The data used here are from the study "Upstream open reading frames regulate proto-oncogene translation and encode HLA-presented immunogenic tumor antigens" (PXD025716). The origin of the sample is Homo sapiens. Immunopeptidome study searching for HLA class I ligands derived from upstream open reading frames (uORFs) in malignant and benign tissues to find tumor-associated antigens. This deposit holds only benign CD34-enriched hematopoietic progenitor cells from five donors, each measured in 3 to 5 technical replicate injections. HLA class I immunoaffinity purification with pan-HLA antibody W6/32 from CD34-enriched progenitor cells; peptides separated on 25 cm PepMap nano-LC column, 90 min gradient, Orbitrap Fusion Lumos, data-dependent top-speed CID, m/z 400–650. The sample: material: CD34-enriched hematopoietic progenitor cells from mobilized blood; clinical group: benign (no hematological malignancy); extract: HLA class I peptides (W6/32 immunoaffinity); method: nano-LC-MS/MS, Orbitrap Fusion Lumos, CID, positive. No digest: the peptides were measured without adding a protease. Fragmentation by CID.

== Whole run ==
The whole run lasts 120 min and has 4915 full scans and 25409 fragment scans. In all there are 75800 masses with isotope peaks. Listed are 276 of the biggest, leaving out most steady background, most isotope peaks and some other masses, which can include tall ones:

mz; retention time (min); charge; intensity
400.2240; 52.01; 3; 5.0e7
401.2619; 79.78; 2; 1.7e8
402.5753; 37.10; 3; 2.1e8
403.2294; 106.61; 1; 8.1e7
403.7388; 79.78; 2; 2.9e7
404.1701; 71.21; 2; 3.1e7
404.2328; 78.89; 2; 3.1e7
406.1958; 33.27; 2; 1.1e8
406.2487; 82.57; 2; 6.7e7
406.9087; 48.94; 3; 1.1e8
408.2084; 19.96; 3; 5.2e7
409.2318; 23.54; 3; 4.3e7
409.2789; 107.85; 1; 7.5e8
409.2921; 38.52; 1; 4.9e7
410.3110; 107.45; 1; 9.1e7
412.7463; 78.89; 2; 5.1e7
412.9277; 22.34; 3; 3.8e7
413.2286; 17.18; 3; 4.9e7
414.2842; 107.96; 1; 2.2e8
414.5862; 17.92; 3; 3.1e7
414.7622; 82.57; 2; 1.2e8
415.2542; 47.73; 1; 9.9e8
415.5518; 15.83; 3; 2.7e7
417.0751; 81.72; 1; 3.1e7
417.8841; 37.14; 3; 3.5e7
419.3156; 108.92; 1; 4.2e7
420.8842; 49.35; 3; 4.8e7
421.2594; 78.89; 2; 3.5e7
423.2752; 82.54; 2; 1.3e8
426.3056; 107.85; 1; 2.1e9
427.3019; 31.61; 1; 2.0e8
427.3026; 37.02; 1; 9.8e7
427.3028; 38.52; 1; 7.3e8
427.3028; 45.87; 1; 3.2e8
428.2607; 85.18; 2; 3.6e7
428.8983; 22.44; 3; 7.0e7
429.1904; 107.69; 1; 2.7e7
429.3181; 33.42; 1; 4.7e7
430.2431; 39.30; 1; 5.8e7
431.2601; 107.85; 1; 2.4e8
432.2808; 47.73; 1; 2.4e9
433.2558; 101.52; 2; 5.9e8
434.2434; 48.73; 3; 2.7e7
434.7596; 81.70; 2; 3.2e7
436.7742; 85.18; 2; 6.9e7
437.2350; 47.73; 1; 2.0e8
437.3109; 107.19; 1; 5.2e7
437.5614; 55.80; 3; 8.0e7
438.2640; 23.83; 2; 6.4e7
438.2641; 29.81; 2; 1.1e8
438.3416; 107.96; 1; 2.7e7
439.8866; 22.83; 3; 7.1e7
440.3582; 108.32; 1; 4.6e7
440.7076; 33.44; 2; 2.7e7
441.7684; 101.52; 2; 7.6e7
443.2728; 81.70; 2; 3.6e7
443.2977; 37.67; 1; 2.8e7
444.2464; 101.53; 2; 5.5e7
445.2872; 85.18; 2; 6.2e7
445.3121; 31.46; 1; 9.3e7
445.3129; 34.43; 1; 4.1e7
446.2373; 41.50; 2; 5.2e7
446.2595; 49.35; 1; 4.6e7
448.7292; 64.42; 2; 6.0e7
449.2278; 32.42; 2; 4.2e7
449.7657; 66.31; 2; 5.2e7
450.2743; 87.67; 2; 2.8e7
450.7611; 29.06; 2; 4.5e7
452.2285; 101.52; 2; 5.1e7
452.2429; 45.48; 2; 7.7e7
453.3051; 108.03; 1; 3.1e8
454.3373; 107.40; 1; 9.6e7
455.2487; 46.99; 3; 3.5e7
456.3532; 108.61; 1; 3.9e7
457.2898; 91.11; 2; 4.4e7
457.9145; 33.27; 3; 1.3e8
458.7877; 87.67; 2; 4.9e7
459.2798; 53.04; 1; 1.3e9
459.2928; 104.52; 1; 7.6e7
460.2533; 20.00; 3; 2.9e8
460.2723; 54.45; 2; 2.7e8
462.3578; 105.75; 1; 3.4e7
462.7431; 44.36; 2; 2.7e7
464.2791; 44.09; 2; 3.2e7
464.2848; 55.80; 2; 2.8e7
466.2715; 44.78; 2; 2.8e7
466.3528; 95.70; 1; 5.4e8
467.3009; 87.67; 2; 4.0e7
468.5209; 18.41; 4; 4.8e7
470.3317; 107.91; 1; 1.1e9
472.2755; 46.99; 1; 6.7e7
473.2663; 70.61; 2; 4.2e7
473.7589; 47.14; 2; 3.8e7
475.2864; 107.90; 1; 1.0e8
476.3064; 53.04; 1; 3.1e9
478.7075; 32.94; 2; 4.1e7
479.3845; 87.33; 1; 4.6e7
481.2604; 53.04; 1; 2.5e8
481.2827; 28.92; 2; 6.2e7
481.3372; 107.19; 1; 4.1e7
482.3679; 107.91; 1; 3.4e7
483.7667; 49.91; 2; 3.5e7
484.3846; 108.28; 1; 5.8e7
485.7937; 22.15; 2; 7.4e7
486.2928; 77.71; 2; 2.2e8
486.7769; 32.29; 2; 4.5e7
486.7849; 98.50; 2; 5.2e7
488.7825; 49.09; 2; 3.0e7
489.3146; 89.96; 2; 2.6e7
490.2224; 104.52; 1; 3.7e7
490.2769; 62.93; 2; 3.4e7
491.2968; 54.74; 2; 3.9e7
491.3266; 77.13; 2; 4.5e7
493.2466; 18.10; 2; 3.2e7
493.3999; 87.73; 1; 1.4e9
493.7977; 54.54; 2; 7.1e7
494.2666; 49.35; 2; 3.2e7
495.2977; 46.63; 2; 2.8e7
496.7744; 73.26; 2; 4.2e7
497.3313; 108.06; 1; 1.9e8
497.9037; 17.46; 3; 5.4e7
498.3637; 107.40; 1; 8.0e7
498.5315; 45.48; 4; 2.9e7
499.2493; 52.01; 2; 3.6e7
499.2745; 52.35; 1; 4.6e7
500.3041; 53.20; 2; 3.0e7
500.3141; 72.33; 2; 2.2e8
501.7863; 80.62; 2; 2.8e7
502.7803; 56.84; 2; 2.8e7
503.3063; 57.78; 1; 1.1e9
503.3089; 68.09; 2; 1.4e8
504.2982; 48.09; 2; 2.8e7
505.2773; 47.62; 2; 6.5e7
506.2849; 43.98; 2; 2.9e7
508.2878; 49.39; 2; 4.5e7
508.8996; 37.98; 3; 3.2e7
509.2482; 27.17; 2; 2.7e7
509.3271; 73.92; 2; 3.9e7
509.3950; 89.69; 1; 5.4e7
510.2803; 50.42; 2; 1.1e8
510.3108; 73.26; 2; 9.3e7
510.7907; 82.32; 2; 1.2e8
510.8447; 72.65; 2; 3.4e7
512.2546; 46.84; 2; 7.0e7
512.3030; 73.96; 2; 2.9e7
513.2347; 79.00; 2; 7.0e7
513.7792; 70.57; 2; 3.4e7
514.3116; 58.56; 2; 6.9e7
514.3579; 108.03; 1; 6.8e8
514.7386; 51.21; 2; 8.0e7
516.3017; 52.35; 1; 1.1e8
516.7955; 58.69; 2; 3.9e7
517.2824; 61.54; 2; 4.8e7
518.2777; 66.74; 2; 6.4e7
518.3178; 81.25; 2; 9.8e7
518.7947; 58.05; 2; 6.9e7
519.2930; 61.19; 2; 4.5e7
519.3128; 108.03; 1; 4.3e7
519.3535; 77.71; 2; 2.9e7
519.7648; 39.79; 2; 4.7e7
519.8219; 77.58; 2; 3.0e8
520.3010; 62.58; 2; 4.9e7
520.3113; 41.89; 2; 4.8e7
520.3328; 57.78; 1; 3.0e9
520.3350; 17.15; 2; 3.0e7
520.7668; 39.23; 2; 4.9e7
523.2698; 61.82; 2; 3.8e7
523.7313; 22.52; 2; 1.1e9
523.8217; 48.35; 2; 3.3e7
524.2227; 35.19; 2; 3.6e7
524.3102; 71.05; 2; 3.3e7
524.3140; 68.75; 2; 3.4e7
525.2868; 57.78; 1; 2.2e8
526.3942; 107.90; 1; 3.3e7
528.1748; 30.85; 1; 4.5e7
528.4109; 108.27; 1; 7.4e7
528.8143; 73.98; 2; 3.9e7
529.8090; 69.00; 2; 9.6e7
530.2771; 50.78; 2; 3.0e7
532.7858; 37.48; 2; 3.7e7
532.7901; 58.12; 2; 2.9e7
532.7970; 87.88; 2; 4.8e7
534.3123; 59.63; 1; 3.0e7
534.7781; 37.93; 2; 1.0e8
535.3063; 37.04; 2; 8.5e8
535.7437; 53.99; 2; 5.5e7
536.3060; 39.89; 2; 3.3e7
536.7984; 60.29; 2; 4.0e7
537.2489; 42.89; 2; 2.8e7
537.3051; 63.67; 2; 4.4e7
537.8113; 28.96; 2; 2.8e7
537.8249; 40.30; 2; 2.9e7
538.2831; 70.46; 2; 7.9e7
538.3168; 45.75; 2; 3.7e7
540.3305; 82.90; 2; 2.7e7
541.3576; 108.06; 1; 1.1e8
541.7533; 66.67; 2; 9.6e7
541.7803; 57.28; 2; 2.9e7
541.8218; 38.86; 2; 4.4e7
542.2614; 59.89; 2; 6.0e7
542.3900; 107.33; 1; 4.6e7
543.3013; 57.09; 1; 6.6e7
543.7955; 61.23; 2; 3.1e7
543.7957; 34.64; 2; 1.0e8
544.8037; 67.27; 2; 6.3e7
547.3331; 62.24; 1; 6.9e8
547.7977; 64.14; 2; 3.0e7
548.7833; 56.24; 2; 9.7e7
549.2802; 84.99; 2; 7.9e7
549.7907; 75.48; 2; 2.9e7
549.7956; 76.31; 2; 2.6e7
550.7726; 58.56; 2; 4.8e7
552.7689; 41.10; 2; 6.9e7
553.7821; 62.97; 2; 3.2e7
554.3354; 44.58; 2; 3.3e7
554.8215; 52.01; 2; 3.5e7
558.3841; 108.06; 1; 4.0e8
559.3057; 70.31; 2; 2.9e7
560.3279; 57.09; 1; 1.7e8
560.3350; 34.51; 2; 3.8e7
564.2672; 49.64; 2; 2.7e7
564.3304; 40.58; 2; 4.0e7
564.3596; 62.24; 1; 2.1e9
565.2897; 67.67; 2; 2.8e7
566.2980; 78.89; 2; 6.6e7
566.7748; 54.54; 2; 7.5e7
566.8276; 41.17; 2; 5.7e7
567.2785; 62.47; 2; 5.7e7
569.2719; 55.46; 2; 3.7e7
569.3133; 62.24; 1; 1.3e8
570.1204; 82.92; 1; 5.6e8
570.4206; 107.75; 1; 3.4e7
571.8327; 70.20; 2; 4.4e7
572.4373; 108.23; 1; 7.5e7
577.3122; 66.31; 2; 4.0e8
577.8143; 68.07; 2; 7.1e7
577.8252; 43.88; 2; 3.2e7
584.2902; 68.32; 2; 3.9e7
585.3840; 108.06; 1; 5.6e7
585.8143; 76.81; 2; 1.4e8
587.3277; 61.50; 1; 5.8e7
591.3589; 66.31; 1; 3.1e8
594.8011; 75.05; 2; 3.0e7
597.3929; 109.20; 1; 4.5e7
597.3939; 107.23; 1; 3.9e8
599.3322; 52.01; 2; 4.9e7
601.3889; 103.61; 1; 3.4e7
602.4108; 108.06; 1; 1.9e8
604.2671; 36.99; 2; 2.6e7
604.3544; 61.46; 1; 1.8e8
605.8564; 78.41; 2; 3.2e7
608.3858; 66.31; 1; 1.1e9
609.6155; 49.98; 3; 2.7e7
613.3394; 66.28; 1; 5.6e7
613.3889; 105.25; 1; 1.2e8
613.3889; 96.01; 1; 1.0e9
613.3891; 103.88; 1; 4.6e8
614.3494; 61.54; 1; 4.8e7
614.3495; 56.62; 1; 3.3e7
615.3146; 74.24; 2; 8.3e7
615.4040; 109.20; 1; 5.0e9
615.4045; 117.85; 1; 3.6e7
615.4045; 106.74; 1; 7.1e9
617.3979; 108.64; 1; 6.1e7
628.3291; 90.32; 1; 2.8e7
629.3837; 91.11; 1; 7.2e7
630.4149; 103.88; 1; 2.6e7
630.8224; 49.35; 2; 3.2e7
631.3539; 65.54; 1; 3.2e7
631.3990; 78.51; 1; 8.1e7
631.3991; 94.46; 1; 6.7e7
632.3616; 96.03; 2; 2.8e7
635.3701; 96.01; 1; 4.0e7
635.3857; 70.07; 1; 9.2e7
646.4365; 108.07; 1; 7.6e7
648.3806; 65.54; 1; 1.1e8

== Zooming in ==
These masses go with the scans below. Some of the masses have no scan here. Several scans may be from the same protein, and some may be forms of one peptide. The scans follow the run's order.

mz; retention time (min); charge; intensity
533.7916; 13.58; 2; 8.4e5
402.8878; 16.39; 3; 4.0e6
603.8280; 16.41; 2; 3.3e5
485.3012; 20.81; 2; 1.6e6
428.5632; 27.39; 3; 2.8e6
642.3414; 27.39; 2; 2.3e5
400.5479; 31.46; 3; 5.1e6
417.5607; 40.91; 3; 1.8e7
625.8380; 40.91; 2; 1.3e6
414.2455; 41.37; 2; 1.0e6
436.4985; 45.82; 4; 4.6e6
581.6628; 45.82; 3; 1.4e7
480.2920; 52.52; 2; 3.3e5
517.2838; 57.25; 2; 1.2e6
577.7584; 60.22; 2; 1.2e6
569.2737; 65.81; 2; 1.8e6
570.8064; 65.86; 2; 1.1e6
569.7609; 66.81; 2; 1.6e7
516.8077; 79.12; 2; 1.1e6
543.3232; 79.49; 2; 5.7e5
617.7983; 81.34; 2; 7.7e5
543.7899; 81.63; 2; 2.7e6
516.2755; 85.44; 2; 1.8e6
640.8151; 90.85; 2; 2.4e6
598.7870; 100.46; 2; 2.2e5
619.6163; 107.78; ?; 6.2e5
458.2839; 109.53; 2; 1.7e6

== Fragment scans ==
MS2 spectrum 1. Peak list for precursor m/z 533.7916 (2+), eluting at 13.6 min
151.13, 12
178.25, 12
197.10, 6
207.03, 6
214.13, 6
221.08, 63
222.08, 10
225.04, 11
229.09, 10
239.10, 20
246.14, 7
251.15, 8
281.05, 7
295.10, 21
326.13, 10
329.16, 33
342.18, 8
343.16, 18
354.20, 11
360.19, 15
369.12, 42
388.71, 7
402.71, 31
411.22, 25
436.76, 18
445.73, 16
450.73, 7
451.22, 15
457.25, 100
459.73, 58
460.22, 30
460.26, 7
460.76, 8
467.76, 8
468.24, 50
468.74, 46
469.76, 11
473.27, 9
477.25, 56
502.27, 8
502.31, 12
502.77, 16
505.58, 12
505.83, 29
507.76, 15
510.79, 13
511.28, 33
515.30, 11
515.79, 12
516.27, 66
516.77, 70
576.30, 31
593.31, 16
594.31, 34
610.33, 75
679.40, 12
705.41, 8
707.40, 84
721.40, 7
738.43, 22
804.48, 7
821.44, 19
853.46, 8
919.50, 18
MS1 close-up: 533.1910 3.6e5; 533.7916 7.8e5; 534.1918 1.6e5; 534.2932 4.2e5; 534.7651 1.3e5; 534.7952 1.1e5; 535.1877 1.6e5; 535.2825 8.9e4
Fragment assignments: 246.14 is y2; 360.19 is y3; 473.27 is y4; 610.33 is y5; 738.43 is y6; 853.46 is y7; 214.13 is b2; 329.16 is b3; 457.25 is b4; 594.31 is b5; 707.40 is b6; 354.20 is b6^2; 821.44 is b7; 411.22 is b7^2; 468.24 is b8^2; 342.18 is y3-18; 343.16 is y3-17; 593.31 is y5-17; 721.40 is y6-17; 197.10 is b2-17; 576.30 is b5-18; 402.71 is b7-17^2; 459.73 is b8-17^2; 679.40 is a6; 229.09 is int NN; 251.15 is int HI
Best candidate: GRDKHINNL [0.99]
From: Centrosomal protein of 85 kDa (CEP85, Q6P2H3)

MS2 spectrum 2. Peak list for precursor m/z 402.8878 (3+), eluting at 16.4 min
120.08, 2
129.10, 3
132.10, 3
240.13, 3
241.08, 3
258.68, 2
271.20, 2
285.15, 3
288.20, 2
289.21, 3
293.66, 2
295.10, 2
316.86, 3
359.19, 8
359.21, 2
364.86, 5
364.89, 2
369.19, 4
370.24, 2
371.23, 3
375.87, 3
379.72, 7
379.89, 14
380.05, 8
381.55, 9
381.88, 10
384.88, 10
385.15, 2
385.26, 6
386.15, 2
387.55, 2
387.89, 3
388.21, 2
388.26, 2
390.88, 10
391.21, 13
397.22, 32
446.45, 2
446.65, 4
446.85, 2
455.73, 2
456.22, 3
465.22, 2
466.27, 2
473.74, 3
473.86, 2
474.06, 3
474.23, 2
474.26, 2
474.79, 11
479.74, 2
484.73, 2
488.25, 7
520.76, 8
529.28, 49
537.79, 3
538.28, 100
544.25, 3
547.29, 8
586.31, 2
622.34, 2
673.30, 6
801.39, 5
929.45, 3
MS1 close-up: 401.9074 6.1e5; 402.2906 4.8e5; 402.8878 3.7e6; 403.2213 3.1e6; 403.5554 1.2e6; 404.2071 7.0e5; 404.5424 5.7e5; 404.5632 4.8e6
Fragment assignments: 132.10 is y1; 388.26 is y3; 258.68 is y4^2; 474.79 is y7^2; 316.86 is y7^3; 474.23 is b7^2; 538.28 is b8^2; 370.24 is y3-18; 371.23 is y3-17; 466.27 is y7-17^2; 241.08 is b2-18; 544.25 is b4-18; 673.30 is b5-18; 801.39 is b6-18; 929.45 is b7-18; 465.22 is b7-18^2; 529.28 is b8-18^2; 120.08 is immonium F
Best candidate: EEFREKQKL [0.99]
From: Proline-serine-threonine phosphatase-interacting protein 2 (PSTPIP2, Q9H939)

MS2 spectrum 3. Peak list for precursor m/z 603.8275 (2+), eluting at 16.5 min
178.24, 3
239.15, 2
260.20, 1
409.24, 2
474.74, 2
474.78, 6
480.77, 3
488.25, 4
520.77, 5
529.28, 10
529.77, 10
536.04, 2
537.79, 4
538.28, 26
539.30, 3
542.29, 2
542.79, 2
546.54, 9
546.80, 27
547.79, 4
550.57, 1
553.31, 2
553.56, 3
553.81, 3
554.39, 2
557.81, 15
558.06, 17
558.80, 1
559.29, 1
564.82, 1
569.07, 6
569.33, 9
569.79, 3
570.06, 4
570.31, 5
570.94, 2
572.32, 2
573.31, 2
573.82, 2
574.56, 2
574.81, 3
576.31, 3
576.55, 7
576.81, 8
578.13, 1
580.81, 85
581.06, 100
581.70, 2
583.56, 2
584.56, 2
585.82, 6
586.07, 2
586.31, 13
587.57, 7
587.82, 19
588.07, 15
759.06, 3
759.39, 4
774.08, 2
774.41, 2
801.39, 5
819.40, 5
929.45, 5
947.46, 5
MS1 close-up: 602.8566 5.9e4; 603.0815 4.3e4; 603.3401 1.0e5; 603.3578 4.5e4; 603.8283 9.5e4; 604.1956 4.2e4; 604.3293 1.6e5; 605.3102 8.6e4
Fragment assignments: 260.20 is y2; 474.78 is y7^2; 539.30 is y8^2; 819.40 is b6; 947.46 is b7; 538.28 is b8^2; 801.39 is b6-18; 929.45 is b7-18; 529.28 is b8-18^2; 529.77 is b8-18^2 13C
Best candidate: EEFREKQKL [0.90]
From: Proline-serine-threonine phosphatase-interacting protein 2 (PSTPIP2, Q9H939)

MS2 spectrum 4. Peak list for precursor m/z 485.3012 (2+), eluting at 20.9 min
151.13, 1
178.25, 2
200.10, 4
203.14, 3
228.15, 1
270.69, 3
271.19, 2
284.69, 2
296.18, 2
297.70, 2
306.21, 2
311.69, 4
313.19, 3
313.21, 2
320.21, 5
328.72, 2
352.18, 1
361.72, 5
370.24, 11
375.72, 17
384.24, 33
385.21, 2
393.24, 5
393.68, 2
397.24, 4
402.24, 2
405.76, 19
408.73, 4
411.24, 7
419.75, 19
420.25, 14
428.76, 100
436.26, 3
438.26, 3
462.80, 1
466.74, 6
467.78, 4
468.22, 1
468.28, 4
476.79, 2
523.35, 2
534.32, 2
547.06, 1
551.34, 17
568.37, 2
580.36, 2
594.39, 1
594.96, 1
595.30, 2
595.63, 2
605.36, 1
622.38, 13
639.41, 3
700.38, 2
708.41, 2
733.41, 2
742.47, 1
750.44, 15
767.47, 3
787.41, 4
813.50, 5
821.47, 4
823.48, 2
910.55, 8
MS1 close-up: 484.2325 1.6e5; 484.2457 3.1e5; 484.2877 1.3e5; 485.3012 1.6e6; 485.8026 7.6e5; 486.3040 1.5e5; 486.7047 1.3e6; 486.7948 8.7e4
Fragment assignments: 203.14 is y2; 402.24 is y4; 813.50 is y8; 313.21 is b2; 228.15 is b4^2; 568.37 is b5; 284.69 is b5^2; 639.41 is b6; 320.21 is b6^2; 767.47 is b7; 384.24 is b7^2; 419.75 is b8^2; 313.19 is y3-18; 385.21 is y4-17; 296.18 is b2-17; 438.26 is b4-17; 551.34 is b5-17; 622.38 is b6-17; 311.69 is b6-17^2; 750.44 is b7-17; 375.72 is b7-17^2; 821.47 is b8-17; 411.24 is b8-17^2; 476.79 is precursor-17^2; 200.10 is int AQ
Best candidate: RRAAIAQAL [0.99]
From: WD40 repeat-containing protein SMU1 (SMU1, Q2TAY7)

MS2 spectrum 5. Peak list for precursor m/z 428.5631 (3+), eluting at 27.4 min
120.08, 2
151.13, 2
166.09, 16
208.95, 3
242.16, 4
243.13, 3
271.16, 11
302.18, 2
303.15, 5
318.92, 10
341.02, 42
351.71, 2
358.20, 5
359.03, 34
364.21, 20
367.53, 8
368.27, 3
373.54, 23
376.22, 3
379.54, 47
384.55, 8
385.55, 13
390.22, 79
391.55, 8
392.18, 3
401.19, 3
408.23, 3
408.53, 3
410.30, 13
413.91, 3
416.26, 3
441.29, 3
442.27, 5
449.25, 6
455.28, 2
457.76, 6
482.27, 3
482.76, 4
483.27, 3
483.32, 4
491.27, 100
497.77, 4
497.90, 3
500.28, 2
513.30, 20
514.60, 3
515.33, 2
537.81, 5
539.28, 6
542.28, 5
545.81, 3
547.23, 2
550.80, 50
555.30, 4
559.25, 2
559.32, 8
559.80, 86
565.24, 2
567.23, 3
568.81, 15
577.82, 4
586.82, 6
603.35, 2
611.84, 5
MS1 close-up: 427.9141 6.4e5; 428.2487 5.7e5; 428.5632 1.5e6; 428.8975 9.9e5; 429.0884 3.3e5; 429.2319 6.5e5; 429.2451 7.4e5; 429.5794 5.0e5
Fragment assignments: 166.09 is y1; 303.15 is y2; 565.24 is y4; 401.19 is y6^2; 483.32 is b4; 242.16 is b4^2; 491.27 is b8^2; 559.80 is b9^2; 547.23 is y4-18; 392.18 is y6-18^2; 603.35 is b5-17; 302.18 is b5-17^2; 351.71 is b6-17^2; 482.27 is b8-18^2; 482.76 is b8-17^2; 550.80 is b9-18^2; 120.08 is immonium F
Best candidate: GRIRHVFDHF [0.90]
From: Tumor necrosis factor alpha-induced protein 8-like protein 2 (TNFAIP8L2, Q6P589)

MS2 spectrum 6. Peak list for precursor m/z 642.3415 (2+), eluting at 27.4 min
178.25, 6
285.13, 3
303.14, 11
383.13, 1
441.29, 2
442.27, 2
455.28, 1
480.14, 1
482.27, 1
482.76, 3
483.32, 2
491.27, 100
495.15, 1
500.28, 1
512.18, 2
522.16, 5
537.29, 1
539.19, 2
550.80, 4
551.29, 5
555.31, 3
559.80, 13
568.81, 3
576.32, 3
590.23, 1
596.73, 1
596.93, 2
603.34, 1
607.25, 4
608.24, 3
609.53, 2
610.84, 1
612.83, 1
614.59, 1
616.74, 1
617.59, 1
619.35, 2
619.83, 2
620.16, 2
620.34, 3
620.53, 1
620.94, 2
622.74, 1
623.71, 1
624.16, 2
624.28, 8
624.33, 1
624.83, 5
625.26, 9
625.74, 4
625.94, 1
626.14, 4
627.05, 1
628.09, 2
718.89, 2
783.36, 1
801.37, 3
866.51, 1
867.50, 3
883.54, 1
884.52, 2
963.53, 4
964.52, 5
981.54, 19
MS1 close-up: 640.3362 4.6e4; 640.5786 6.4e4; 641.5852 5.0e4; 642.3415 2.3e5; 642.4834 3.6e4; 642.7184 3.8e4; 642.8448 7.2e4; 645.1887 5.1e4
Same neutral mass as scan 5, at another charge and at about the same time. The peaks in common include scan 5's b4, b8^2, b9^2 and y2.
Fragment assignments: 303.14 is y2; 801.37 is y6; 483.32 is b4; 866.51 is b7; 981.54 is b8; 491.27 is b8^2; 559.80 is b9^2; 285.13 is y2-18; 783.36 is y6-18; 963.53 is b8-18; 964.52 is b8-17; 482.27 is b8-18^2; 482.76 is b8-17^2; 550.80 is b9-18^2; 551.29 is b9-17^2
Best candidate: GRIRHVFDHF [0.90]
From: Tumor necrosis factor alpha-induced protein 8-like protein 2 (TNFAIP8L2, Q6P589)

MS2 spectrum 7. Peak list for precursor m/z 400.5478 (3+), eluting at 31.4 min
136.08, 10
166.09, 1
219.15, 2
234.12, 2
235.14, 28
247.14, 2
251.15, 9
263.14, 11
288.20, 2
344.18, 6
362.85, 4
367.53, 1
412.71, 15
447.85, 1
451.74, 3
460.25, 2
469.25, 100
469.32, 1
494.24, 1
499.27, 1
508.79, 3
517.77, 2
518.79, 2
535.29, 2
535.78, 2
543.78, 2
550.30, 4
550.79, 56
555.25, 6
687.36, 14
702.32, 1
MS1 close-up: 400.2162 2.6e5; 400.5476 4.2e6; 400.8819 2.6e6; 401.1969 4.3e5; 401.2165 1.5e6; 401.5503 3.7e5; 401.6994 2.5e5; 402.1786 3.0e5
Fragment assignments: 288.20 is y2; 550.30 is y4; 687.36 is y5; 344.18 is y5^2; 412.71 is y6^2; 469.25 is y7^2; 550.79 is y8^2; 367.53 is y8^3; 263.14 is b2; 460.25 is y7-18^2; 235.14 is a2; 251.15 is int IH; 136.08 is immonium Y
Best candidate: VYIHHFDRI [0.99]
From: MOB kinase activator 3A (MOB3A, Q96BX8)

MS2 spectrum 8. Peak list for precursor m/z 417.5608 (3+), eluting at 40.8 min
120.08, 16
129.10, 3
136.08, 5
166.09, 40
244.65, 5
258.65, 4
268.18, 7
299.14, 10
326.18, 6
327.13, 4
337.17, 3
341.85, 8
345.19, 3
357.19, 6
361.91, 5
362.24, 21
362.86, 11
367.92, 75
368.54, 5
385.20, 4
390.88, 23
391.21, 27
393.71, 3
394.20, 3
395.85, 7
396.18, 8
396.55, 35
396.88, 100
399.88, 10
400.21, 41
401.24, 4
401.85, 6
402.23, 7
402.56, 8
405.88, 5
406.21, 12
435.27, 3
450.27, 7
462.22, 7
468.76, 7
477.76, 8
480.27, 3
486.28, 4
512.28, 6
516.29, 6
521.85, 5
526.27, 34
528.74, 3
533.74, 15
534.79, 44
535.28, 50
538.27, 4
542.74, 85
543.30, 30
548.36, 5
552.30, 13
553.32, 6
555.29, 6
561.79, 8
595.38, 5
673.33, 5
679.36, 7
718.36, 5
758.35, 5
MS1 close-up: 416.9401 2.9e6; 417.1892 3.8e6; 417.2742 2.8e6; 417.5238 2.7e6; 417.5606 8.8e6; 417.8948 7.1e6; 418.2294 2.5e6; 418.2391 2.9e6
Fragment assignments: 166.09 is y1; 555.29 is y4; 718.36 is y5; 561.79 is y8^2; 486.28 is b7^2; 543.30 is b8^2; 538.27 is y4-17; 268.18 is b2-17; 516.29 is b4-17; 258.65 is b4-17^2; 679.36 is b5-17; 477.76 is b7-17^2; 534.79 is b8-17^2; 120.08 is immonium F; 136.08 is immonium Y; 535.28 is b8-17^2 13C
Best candidate: KRFTYKFNF [0.99]
From: ETS domain-containing transcription factor ERF (ERF, P50548) (or a close relative)

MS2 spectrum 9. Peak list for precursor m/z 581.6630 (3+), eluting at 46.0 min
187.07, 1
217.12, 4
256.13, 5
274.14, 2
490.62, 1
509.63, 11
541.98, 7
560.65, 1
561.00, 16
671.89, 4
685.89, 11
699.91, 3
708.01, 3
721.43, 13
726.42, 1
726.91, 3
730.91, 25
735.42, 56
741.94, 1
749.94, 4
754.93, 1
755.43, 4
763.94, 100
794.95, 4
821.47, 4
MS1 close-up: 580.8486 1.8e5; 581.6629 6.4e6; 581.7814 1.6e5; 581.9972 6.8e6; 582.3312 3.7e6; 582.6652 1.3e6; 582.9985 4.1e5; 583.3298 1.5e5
Fragment assignments: 217.12 is y2; 274.14 is y3; 730.91 is y13^2; 794.95 is y14^2; 685.89 is b12^2; 735.42 is b13^2; 763.94 is b14^2; 256.13 is y3-18; 726.42 is b13-18^2; 726.91 is b13-17^2; 754.93 is b14-18^2; 755.43 is b14-17^2
Best candidate: GPKPLFRRMSSLVGPT [0.90]
From: B-lymphocyte antigen CD20 (MS4A1, P11836)

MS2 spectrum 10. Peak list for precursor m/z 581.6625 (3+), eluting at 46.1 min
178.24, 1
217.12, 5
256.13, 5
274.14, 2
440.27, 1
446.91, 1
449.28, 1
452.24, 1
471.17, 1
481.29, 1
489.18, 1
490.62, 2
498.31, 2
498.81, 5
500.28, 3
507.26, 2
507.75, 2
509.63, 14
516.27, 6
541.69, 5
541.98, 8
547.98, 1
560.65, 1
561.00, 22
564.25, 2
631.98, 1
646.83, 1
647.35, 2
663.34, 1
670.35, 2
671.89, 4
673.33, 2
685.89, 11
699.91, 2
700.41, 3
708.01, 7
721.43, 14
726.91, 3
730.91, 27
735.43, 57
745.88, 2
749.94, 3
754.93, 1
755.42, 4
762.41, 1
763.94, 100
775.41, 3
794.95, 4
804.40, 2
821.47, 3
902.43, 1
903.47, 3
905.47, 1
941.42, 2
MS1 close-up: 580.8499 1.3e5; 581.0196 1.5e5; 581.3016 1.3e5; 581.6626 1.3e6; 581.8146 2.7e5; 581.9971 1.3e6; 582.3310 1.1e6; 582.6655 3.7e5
Same precursor as scan 9 and at about the same time. Shared peaks include that scan's b12^2, b13^2, b14^2, y2, y3, y13^2 and y14^2.
Fragment assignments: 217.12 is y2; 274.14 is y3; 730.91 is y13^2; 794.95 is y14^2; 685.89 is b12^2; 735.43 is b13^2; 763.94 is b14^2; 256.13 is y3-18; 726.91 is b13-17^2; 754.93 is b14-18^2; 755.42 is b14-17^2
Best candidate: GPKPLFRRMSSLVGPT [0.90]
From: B-lymphocyte antigen CD20 (MS4A1, P11836)
Another precursor seems to contribute: TRLEFQQQL (2+), giving 500.28 is b4; 647.35 is b5; 775.41 is b6; 903.47 is b7; 905.47 is y7

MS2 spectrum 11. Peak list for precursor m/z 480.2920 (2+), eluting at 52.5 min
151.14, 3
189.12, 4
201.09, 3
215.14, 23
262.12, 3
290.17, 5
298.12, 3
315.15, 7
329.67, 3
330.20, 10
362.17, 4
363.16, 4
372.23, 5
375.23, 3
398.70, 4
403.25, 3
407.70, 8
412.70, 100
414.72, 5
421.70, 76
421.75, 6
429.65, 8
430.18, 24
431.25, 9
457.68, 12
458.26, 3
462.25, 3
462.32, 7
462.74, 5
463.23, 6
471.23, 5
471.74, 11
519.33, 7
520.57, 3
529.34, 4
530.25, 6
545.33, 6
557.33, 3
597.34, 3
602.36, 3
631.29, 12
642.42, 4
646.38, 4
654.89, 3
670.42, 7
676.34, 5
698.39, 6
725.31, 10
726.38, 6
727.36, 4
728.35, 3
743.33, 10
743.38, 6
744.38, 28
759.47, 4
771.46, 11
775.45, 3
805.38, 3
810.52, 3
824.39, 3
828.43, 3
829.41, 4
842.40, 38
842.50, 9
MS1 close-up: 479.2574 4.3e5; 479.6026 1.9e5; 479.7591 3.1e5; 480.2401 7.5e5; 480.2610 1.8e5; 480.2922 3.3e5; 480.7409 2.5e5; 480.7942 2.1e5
Fragment assignments: 189.12 is y2; 290.17 is y3; 403.25 is y4; 458.26 is b4; 557.33 is b5; 670.42 is b6; 771.46 is b7; 842.50 is b8; 421.75 is b8^2; 529.34 is a5; 642.42 is a6
Best candidate: KLESVITAV [0.85]; alternatively none of these [0.15]
From: HEAT repeat-containing protein 1 (HEATR1, Q9H583)
Another precursor seems to contribute: TLDEATPTL (2+), giving 215.14 is b2; 330.20 is y3; 431.25 is y4; 530.25 is b5; 631.29 is b6; 728.35 is b7

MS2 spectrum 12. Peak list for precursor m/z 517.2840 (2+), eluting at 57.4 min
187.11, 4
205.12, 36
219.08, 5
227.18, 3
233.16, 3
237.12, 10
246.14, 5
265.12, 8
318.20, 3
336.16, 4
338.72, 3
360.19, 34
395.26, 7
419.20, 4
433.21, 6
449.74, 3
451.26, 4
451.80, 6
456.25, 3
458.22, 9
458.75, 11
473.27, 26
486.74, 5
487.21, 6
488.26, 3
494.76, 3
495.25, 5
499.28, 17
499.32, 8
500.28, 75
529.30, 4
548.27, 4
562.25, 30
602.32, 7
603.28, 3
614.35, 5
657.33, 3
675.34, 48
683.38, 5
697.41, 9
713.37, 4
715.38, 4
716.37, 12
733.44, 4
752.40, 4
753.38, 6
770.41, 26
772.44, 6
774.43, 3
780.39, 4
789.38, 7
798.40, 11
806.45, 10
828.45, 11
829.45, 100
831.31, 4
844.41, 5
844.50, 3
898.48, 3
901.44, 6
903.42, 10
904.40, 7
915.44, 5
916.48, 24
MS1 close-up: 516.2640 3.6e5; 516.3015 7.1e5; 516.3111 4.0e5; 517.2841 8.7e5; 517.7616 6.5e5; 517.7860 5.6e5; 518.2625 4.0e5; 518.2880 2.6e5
Fragment assignments: 205.12 is y2; 318.20 is y3; 774.43 is y7; 488.26 is b4; 603.28 is b5; 716.37 is b6; 829.45 is b7; 916.48 is b8; 458.75 is b8^2; 187.11 is y2-18; 898.48 is b8-18; 449.74 is b8-18^2
Best candidate: KMVEDLISV [0.99]
From: HEAT repeat-containing protein 1 (HEATR1, Q9H583)
Another precursor seems to contribute: TYPAELNNI (2+), giving 246.14 is y2; 265.12 is b2; 360.19 is y3; 433.21 is b4; 473.27 is y4; 562.25 is b5; 602.32 is y5; 675.34 is b6; 770.41 is y7; 789.38 is b7; 903.42 is b8

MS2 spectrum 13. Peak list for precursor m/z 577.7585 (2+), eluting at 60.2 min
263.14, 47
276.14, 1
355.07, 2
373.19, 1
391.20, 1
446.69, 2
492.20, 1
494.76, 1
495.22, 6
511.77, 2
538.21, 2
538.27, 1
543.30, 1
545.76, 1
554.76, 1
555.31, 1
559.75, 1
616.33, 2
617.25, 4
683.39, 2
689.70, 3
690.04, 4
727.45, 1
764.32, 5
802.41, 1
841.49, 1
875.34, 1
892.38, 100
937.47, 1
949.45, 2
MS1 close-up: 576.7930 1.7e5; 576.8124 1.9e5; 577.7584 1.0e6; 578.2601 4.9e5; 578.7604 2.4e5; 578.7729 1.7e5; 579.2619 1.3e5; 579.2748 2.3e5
Fragment assignments: 263.14 is y2; 391.20 is y3; 538.27 is y4; 617.25 is b5; 764.32 is b6; 892.38 is b7; 446.69 is b7^2; 495.22 is b8^2; 373.19 is y3-18; 545.76 is precursor-64^2; 276.14 is int FQ
Best candidate: NFHAM[Oxidation]FQPF [0.99]
From: Clusterin (CLU, P10909)

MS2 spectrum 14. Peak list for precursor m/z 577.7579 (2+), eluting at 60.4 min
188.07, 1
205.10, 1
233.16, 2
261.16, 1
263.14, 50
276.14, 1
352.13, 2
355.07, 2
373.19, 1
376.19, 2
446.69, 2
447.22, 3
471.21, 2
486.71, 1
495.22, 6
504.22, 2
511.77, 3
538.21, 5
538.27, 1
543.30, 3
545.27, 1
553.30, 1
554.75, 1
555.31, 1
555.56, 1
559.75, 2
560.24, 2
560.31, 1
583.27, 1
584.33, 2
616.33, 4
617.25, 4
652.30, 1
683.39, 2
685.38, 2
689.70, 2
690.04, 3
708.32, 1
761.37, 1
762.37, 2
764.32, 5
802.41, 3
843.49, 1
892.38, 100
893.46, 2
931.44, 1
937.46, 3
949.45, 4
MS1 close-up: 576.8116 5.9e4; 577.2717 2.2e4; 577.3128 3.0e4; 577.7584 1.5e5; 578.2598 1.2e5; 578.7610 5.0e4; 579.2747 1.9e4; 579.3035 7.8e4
Same precursor as scan 13 and at about the same time. Shared peaks include that scan's b5, b6, b7, b7^2, b8^2, y2 and y4.
Fragment assignments: 263.14 is y2; 538.27 is y4; 617.25 is b5; 764.32 is b6; 892.38 is b7; 446.69 is b7^2; 495.22 is b8^2; 373.19 is y3-18; 486.71 is b8-17^2; 276.14 is int FQ
Best candidate: NFHAM[Oxidation]FQPF [0.99]
From: Clusterin (CLU, P10909)

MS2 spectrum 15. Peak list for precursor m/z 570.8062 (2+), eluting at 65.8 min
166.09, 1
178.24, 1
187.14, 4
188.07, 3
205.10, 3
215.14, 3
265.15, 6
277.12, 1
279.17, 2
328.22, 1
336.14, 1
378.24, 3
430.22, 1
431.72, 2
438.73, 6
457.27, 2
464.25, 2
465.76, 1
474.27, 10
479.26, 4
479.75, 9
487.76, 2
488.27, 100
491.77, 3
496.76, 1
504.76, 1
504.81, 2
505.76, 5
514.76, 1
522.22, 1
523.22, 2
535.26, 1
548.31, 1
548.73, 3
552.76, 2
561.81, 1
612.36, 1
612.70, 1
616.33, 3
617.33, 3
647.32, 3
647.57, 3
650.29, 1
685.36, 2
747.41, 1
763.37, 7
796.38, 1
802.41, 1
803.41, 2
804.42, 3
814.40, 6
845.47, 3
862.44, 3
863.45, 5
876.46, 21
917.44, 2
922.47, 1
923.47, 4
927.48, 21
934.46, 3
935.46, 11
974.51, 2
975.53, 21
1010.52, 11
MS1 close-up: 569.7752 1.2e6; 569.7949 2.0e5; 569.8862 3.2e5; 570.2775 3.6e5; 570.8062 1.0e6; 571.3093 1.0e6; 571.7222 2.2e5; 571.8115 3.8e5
Fragment assignments: 166.09 is y1; 265.15 is y2; 378.24 is y3; 535.26 is b4; 650.29 is b5; 763.37 is b6; 876.46 is b7; 438.73 is b7^2; 975.53 is b8; 488.27 is b8^2; 430.22 is b7-17^2; 479.26 is b8-18^2; 479.75 is b8-17^2
Best candidate: SRYQDILVF [0.99]
From: Spermidine synthase (SRM, P19623)
Another precursor seems to contribute: TLLEKDYFL (2+), giving 215.14 is b2; 279.17 is y2; 328.22 is b3; 457.27 is b4; 685.36 is y5; 814.40 is y6; 863.45 is b7; 927.48 is y7; 1010.52 is b8

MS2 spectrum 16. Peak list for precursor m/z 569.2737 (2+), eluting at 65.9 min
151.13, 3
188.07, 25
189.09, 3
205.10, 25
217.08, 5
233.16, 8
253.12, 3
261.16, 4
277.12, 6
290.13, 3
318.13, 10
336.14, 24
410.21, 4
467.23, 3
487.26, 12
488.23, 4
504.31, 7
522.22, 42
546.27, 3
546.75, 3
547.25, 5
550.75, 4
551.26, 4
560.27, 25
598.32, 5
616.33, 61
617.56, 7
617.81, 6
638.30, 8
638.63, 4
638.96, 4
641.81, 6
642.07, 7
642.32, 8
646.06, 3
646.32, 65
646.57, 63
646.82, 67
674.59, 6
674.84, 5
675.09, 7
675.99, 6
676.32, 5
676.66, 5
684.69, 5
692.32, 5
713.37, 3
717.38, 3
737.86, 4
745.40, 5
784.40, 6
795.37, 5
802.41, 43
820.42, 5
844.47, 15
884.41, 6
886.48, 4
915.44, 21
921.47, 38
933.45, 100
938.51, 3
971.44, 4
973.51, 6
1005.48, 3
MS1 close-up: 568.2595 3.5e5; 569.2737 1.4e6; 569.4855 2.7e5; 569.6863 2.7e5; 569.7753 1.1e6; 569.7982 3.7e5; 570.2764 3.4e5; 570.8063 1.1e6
Fragment assignments: 205.10 is y1; 336.14 is y2; 522.22 is y3; 692.32 is y5; 820.42 is y6; 921.47 is y7; 217.08 is b2; 318.13 is b3; 616.33 is b6; 802.41 is b7; 933.45 is b8; 467.23 is b8^2; 598.32 is b6-18; 784.40 is b7-18; 915.44 is b8-18; 189.09 is a2; 290.13 is a3; 560.27 is precursor-18^2; 488.23 is int GIWM
Best candidate: SETKGIWMW [0.99]
From: Guanylate-binding protein 4 (GBP4, Q96PP9) (or a close relative)

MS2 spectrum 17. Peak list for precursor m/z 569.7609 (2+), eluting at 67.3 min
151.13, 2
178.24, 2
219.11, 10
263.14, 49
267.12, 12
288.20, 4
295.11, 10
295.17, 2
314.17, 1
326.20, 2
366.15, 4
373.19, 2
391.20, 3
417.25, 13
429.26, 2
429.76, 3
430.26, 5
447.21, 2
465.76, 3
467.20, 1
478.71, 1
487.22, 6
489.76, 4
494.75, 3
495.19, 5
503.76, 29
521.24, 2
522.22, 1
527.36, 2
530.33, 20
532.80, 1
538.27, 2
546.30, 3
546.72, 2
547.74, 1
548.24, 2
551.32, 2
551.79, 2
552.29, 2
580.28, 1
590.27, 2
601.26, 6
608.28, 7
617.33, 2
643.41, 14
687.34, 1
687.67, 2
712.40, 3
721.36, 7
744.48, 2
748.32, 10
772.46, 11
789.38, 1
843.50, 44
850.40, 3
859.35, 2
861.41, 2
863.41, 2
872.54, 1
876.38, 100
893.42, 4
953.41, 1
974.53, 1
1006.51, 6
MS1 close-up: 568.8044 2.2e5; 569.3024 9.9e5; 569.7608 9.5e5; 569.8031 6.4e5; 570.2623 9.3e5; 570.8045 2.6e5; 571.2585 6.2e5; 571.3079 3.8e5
Relative to scan 14, this peptide measures about 15.99 Da lighter. Recurring here: scan 14's y2 and y4. Moved by the same mass, divided by the ion's charge: that scan's b5 to 601.26, b6 to 748.32, b7 to 876.38, b8^2 to 487.22.
Fragment assignments: 263.14 is y2; 391.20 is y3; 538.27 is y4; 601.26 is b5; 748.32 is b6; 876.38 is b7; 487.22 is b8^2; 373.19 is y3-18; 521.24 is y4-17; 366.15 is b6-17^2; 859.35 is b7-17; 478.71 is b8-17^2
Best candidate: NFHAMFQPF [0.99]
From: Clusterin (CLU, P10909)

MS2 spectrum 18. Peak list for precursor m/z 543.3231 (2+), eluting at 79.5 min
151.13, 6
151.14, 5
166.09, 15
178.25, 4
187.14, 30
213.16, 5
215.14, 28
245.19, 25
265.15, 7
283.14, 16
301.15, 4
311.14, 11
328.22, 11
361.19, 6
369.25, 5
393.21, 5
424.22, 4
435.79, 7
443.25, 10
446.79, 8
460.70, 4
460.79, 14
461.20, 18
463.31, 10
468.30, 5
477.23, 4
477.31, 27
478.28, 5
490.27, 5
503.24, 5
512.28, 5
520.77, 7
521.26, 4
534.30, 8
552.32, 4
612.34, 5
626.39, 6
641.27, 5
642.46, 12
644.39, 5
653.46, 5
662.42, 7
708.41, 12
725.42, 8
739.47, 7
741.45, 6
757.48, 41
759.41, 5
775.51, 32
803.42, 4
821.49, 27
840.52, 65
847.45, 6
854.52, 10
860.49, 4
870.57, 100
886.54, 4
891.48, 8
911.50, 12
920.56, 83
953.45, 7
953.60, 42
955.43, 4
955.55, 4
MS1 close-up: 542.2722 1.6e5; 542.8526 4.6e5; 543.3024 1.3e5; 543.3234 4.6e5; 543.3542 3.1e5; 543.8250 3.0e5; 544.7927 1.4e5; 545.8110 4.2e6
Fragment assignments: 166.09 is y1; 265.15 is y2; 477.31 is y4; 662.42 is y6; 775.51 is y7; 311.14 is b2; 424.22 is b3; 552.32 is b4; 708.41 is b6; 821.49 is b7; 920.56 is b8; 460.79 is b8^2; 283.14 is a2; 369.25 is int GVLV
Best candidate: YFLKGVLVF [0.99]
From: Serine--tRNA ligase, cytoplasmic (SARS1, P49591)
Another precursor seems to contribute: TLLDGKLVLL (2+), giving 215.14 is b2; 245.19 is y2; 328.22 is b3; 443.25 is b4; 642.46 is y6; 741.45 is b7; 757.48 is y7; 840.52 is b8; 870.57 is y8; 953.60 is b9

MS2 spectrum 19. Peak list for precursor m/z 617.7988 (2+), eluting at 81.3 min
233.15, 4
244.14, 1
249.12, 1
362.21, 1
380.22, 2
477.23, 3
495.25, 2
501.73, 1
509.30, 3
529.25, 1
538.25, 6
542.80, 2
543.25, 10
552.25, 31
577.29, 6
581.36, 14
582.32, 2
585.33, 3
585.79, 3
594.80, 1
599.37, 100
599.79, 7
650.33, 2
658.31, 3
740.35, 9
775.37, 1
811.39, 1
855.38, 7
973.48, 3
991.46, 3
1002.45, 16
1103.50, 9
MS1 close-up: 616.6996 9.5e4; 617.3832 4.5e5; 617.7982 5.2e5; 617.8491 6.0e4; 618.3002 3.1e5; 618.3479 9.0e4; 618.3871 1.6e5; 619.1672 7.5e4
Fragment assignments: 233.15 is y2; 380.22 is y3; 495.25 is y4; 658.31 is y5; 991.46 is y7; 244.14 is b2; 577.29 is b4; 740.35 is b5; 855.38 is b6; 1002.45 is b7; 501.73 is b7^2; 1103.50 is b8; 552.25 is b8^2; 362.21 is y3-18; 477.23 is y4-18; 543.25 is b8-18^2; 249.12 is int FT
Best candidate: SRFWYDFTL [0.99]
From: UBAP1-MVB12-associated (UMA)-domain containing protein 1 (UMAD1, C9J7I0)

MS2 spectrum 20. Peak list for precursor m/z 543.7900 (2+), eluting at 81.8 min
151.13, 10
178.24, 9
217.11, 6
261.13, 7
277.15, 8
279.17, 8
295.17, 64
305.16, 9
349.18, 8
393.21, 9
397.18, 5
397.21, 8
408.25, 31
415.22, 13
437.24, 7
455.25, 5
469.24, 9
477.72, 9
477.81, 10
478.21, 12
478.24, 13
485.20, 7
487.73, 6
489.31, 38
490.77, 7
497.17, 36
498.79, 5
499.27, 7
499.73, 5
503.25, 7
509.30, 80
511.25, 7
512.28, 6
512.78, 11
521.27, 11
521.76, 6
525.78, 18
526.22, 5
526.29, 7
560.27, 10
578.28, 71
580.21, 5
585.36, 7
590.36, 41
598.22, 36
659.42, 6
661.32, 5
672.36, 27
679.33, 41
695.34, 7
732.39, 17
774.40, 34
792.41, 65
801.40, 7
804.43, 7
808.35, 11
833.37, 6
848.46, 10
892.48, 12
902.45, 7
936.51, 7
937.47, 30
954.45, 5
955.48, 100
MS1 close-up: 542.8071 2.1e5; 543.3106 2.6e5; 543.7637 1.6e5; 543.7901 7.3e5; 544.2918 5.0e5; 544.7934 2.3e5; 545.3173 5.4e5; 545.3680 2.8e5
Fragment assignments: 295.17 is y2; 408.25 is y3; 509.30 is y4; 672.36 is y5; 801.40 is y6; 902.45 is y7; 415.22 is b4; 578.28 is b5; 679.33 is b6; 792.41 is b7; 955.48 is b8; 277.15 is y2-18; 397.21 is b4-18; 560.27 is b5-18; 661.32 is b6-18; 774.40 is b7-18; 937.47 is b8-18
Best candidate: ALTEYTLYL [0.99]
From: Ubiquitin conjugation factor E4 A (UBE4A, Q14139)

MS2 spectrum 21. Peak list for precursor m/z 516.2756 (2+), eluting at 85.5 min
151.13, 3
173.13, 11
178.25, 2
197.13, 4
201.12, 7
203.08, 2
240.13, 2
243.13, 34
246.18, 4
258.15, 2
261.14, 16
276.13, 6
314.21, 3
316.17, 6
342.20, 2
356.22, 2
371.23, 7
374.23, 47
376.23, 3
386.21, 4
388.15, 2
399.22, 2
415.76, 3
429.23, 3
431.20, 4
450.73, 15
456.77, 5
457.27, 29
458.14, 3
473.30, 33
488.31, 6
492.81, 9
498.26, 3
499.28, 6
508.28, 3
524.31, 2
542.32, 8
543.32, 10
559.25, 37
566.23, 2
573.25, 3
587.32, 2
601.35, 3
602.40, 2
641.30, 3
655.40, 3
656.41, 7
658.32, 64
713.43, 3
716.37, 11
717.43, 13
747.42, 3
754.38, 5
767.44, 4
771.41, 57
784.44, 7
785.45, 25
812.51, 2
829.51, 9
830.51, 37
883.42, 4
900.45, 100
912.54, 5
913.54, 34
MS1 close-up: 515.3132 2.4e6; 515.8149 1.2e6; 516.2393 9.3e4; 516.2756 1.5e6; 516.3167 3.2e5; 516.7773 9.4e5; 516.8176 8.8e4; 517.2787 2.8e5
Fragment assignments: 261.14 is y2; 374.23 is y3; 473.30 is y4; 203.08 is b2; 316.17 is b3; 431.20 is b4; 559.25 is b5; 658.32 is b6; 771.41 is b7; 900.45 is b8; 243.13 is y2-18; 356.22 is y3-18; 641.30 is b6-17; 754.38 is b7-17; 883.42 is b8-17; 342.20 is int VLE
Best candidate: AMIDQVLEL [0.99]
From: Hexosaminidase D (HEXD, Q8WVB3)

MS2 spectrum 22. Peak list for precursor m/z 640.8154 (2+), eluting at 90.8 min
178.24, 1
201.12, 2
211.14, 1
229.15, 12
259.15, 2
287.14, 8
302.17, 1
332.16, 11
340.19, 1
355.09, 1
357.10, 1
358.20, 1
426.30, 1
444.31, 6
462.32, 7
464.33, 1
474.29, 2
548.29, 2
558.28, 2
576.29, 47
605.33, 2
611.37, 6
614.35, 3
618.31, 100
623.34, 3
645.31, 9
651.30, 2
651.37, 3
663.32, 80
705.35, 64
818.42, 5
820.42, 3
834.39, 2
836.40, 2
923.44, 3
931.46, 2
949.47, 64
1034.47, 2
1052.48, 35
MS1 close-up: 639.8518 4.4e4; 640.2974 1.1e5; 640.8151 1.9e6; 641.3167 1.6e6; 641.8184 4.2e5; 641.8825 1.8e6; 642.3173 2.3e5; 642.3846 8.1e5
Fragment assignments: 229.15 is y2; 358.20 is y3; 618.31 is y5; 705.35 is y6; 949.47 is y8; 201.12 is b2; 332.16 is b3; 576.29 is b5; 663.32 is b6; 923.44 is b8; 1052.48 is b9; 211.14 is y2-18; 340.19 is y3-18; 931.46 is y8-18; 558.28 is b5-18; 645.31 is b6-18; 1034.47 is b9-18; 548.29 is a5
Best candidate: SLMPFSPYEPL [0.99]
From: Clusterin (CLU, P10909)

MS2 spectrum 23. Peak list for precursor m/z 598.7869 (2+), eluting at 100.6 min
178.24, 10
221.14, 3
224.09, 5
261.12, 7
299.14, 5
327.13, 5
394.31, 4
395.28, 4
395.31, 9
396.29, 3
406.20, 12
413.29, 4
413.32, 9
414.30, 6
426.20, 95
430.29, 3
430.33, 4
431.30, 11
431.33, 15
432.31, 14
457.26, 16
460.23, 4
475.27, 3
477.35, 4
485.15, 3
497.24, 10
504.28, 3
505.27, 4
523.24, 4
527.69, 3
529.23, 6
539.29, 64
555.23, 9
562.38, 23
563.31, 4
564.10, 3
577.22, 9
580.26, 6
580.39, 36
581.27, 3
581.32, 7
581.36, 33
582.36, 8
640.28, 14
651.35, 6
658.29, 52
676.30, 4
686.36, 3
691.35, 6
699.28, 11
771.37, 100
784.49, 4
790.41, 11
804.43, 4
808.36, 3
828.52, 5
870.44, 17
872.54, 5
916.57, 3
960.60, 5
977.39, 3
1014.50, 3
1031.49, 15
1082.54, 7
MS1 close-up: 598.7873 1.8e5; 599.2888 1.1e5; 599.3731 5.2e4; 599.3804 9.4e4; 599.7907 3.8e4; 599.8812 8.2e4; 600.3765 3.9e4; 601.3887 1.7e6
Fragment assignments: 426.20 is y3; 539.29 is y4; 686.36 is y5; 870.44 is y7; 327.13 is b2; 658.29 is b5; 771.37 is b6; 1031.49 is b8; 640.28 is b5-18; 299.14 is a2; 261.12 is int YP
Best candidate: YYPSFLPYF [0.99]
From: RING finger protein 44 (RNF44, Q7L0R7)

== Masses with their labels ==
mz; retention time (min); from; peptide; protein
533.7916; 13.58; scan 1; GRDKHINNL; CEP85
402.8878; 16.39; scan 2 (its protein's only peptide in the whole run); EEFREKQKL; PSTPIP2 (rests on one peptide)
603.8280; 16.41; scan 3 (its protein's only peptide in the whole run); EEFREKQKL; PSTPIP2 (rests on one peptide)
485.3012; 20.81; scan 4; RRAAIAQAL; SMU1
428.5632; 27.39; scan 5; GRIRHVFDHF; TNFAIP8L2
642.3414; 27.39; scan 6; GRIRHVFDHF; TNFAIP8L2
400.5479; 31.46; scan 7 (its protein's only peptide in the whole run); VYIHHFDRI; MOB3A (rests on one peptide)
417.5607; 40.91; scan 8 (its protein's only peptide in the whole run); KRFTYKFNF; ERF (or a close relative) (rests on one peptide)
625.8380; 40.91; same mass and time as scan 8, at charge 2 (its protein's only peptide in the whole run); KRFTYKFNF; ERF (or a close relative) (rests on one peptide)
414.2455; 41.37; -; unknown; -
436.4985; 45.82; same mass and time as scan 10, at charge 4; GPKPLFRRMSSLVGPT; MS4A1
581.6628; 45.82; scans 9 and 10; GPKPLFRRMSSLVGPT; MS4A1
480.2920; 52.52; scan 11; KLESVITAV; HEATR1
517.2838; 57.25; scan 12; KMVEDLISV; HEATR1
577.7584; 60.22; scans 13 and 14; NFHAM[Oxidation]FQPF; CLU
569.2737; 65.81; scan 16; SETKGIWMW; GBP4 (or a close relative)
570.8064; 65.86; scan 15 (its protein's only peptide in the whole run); SRYQDILVF; SRM (rests on one peptide)
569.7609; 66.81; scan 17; NFHAMFQPF; CLU
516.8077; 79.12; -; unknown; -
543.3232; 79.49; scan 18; YFLKGVLVF; SARS1
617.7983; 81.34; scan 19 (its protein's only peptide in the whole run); SRFWYDFTL; UMAD1 (rests on one peptide)
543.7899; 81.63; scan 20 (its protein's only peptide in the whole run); ALTEYTLYL; UBE4A (rests on one peptide)
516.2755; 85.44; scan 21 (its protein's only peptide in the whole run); AMIDQVLEL; HEXD (rests on one peptide)
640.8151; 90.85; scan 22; SLMPFSPYEPL; CLU
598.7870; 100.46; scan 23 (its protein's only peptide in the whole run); YYPSFLPYF; RNF44 (rests on one peptide)
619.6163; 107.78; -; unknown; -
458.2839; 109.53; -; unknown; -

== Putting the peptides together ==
- Scans 11 and 12: 2 peptides of HEAT repeat-containing protein 1 (HEATR1, Q9H583). These scans cover residues 682-690 and 739-747 of its 2144 residues.
- Scans 13, 14, 17 and 22: 2 peptides of Clusterin (CLU, P10909). These scans cover residues 228-247 of its 449 residues.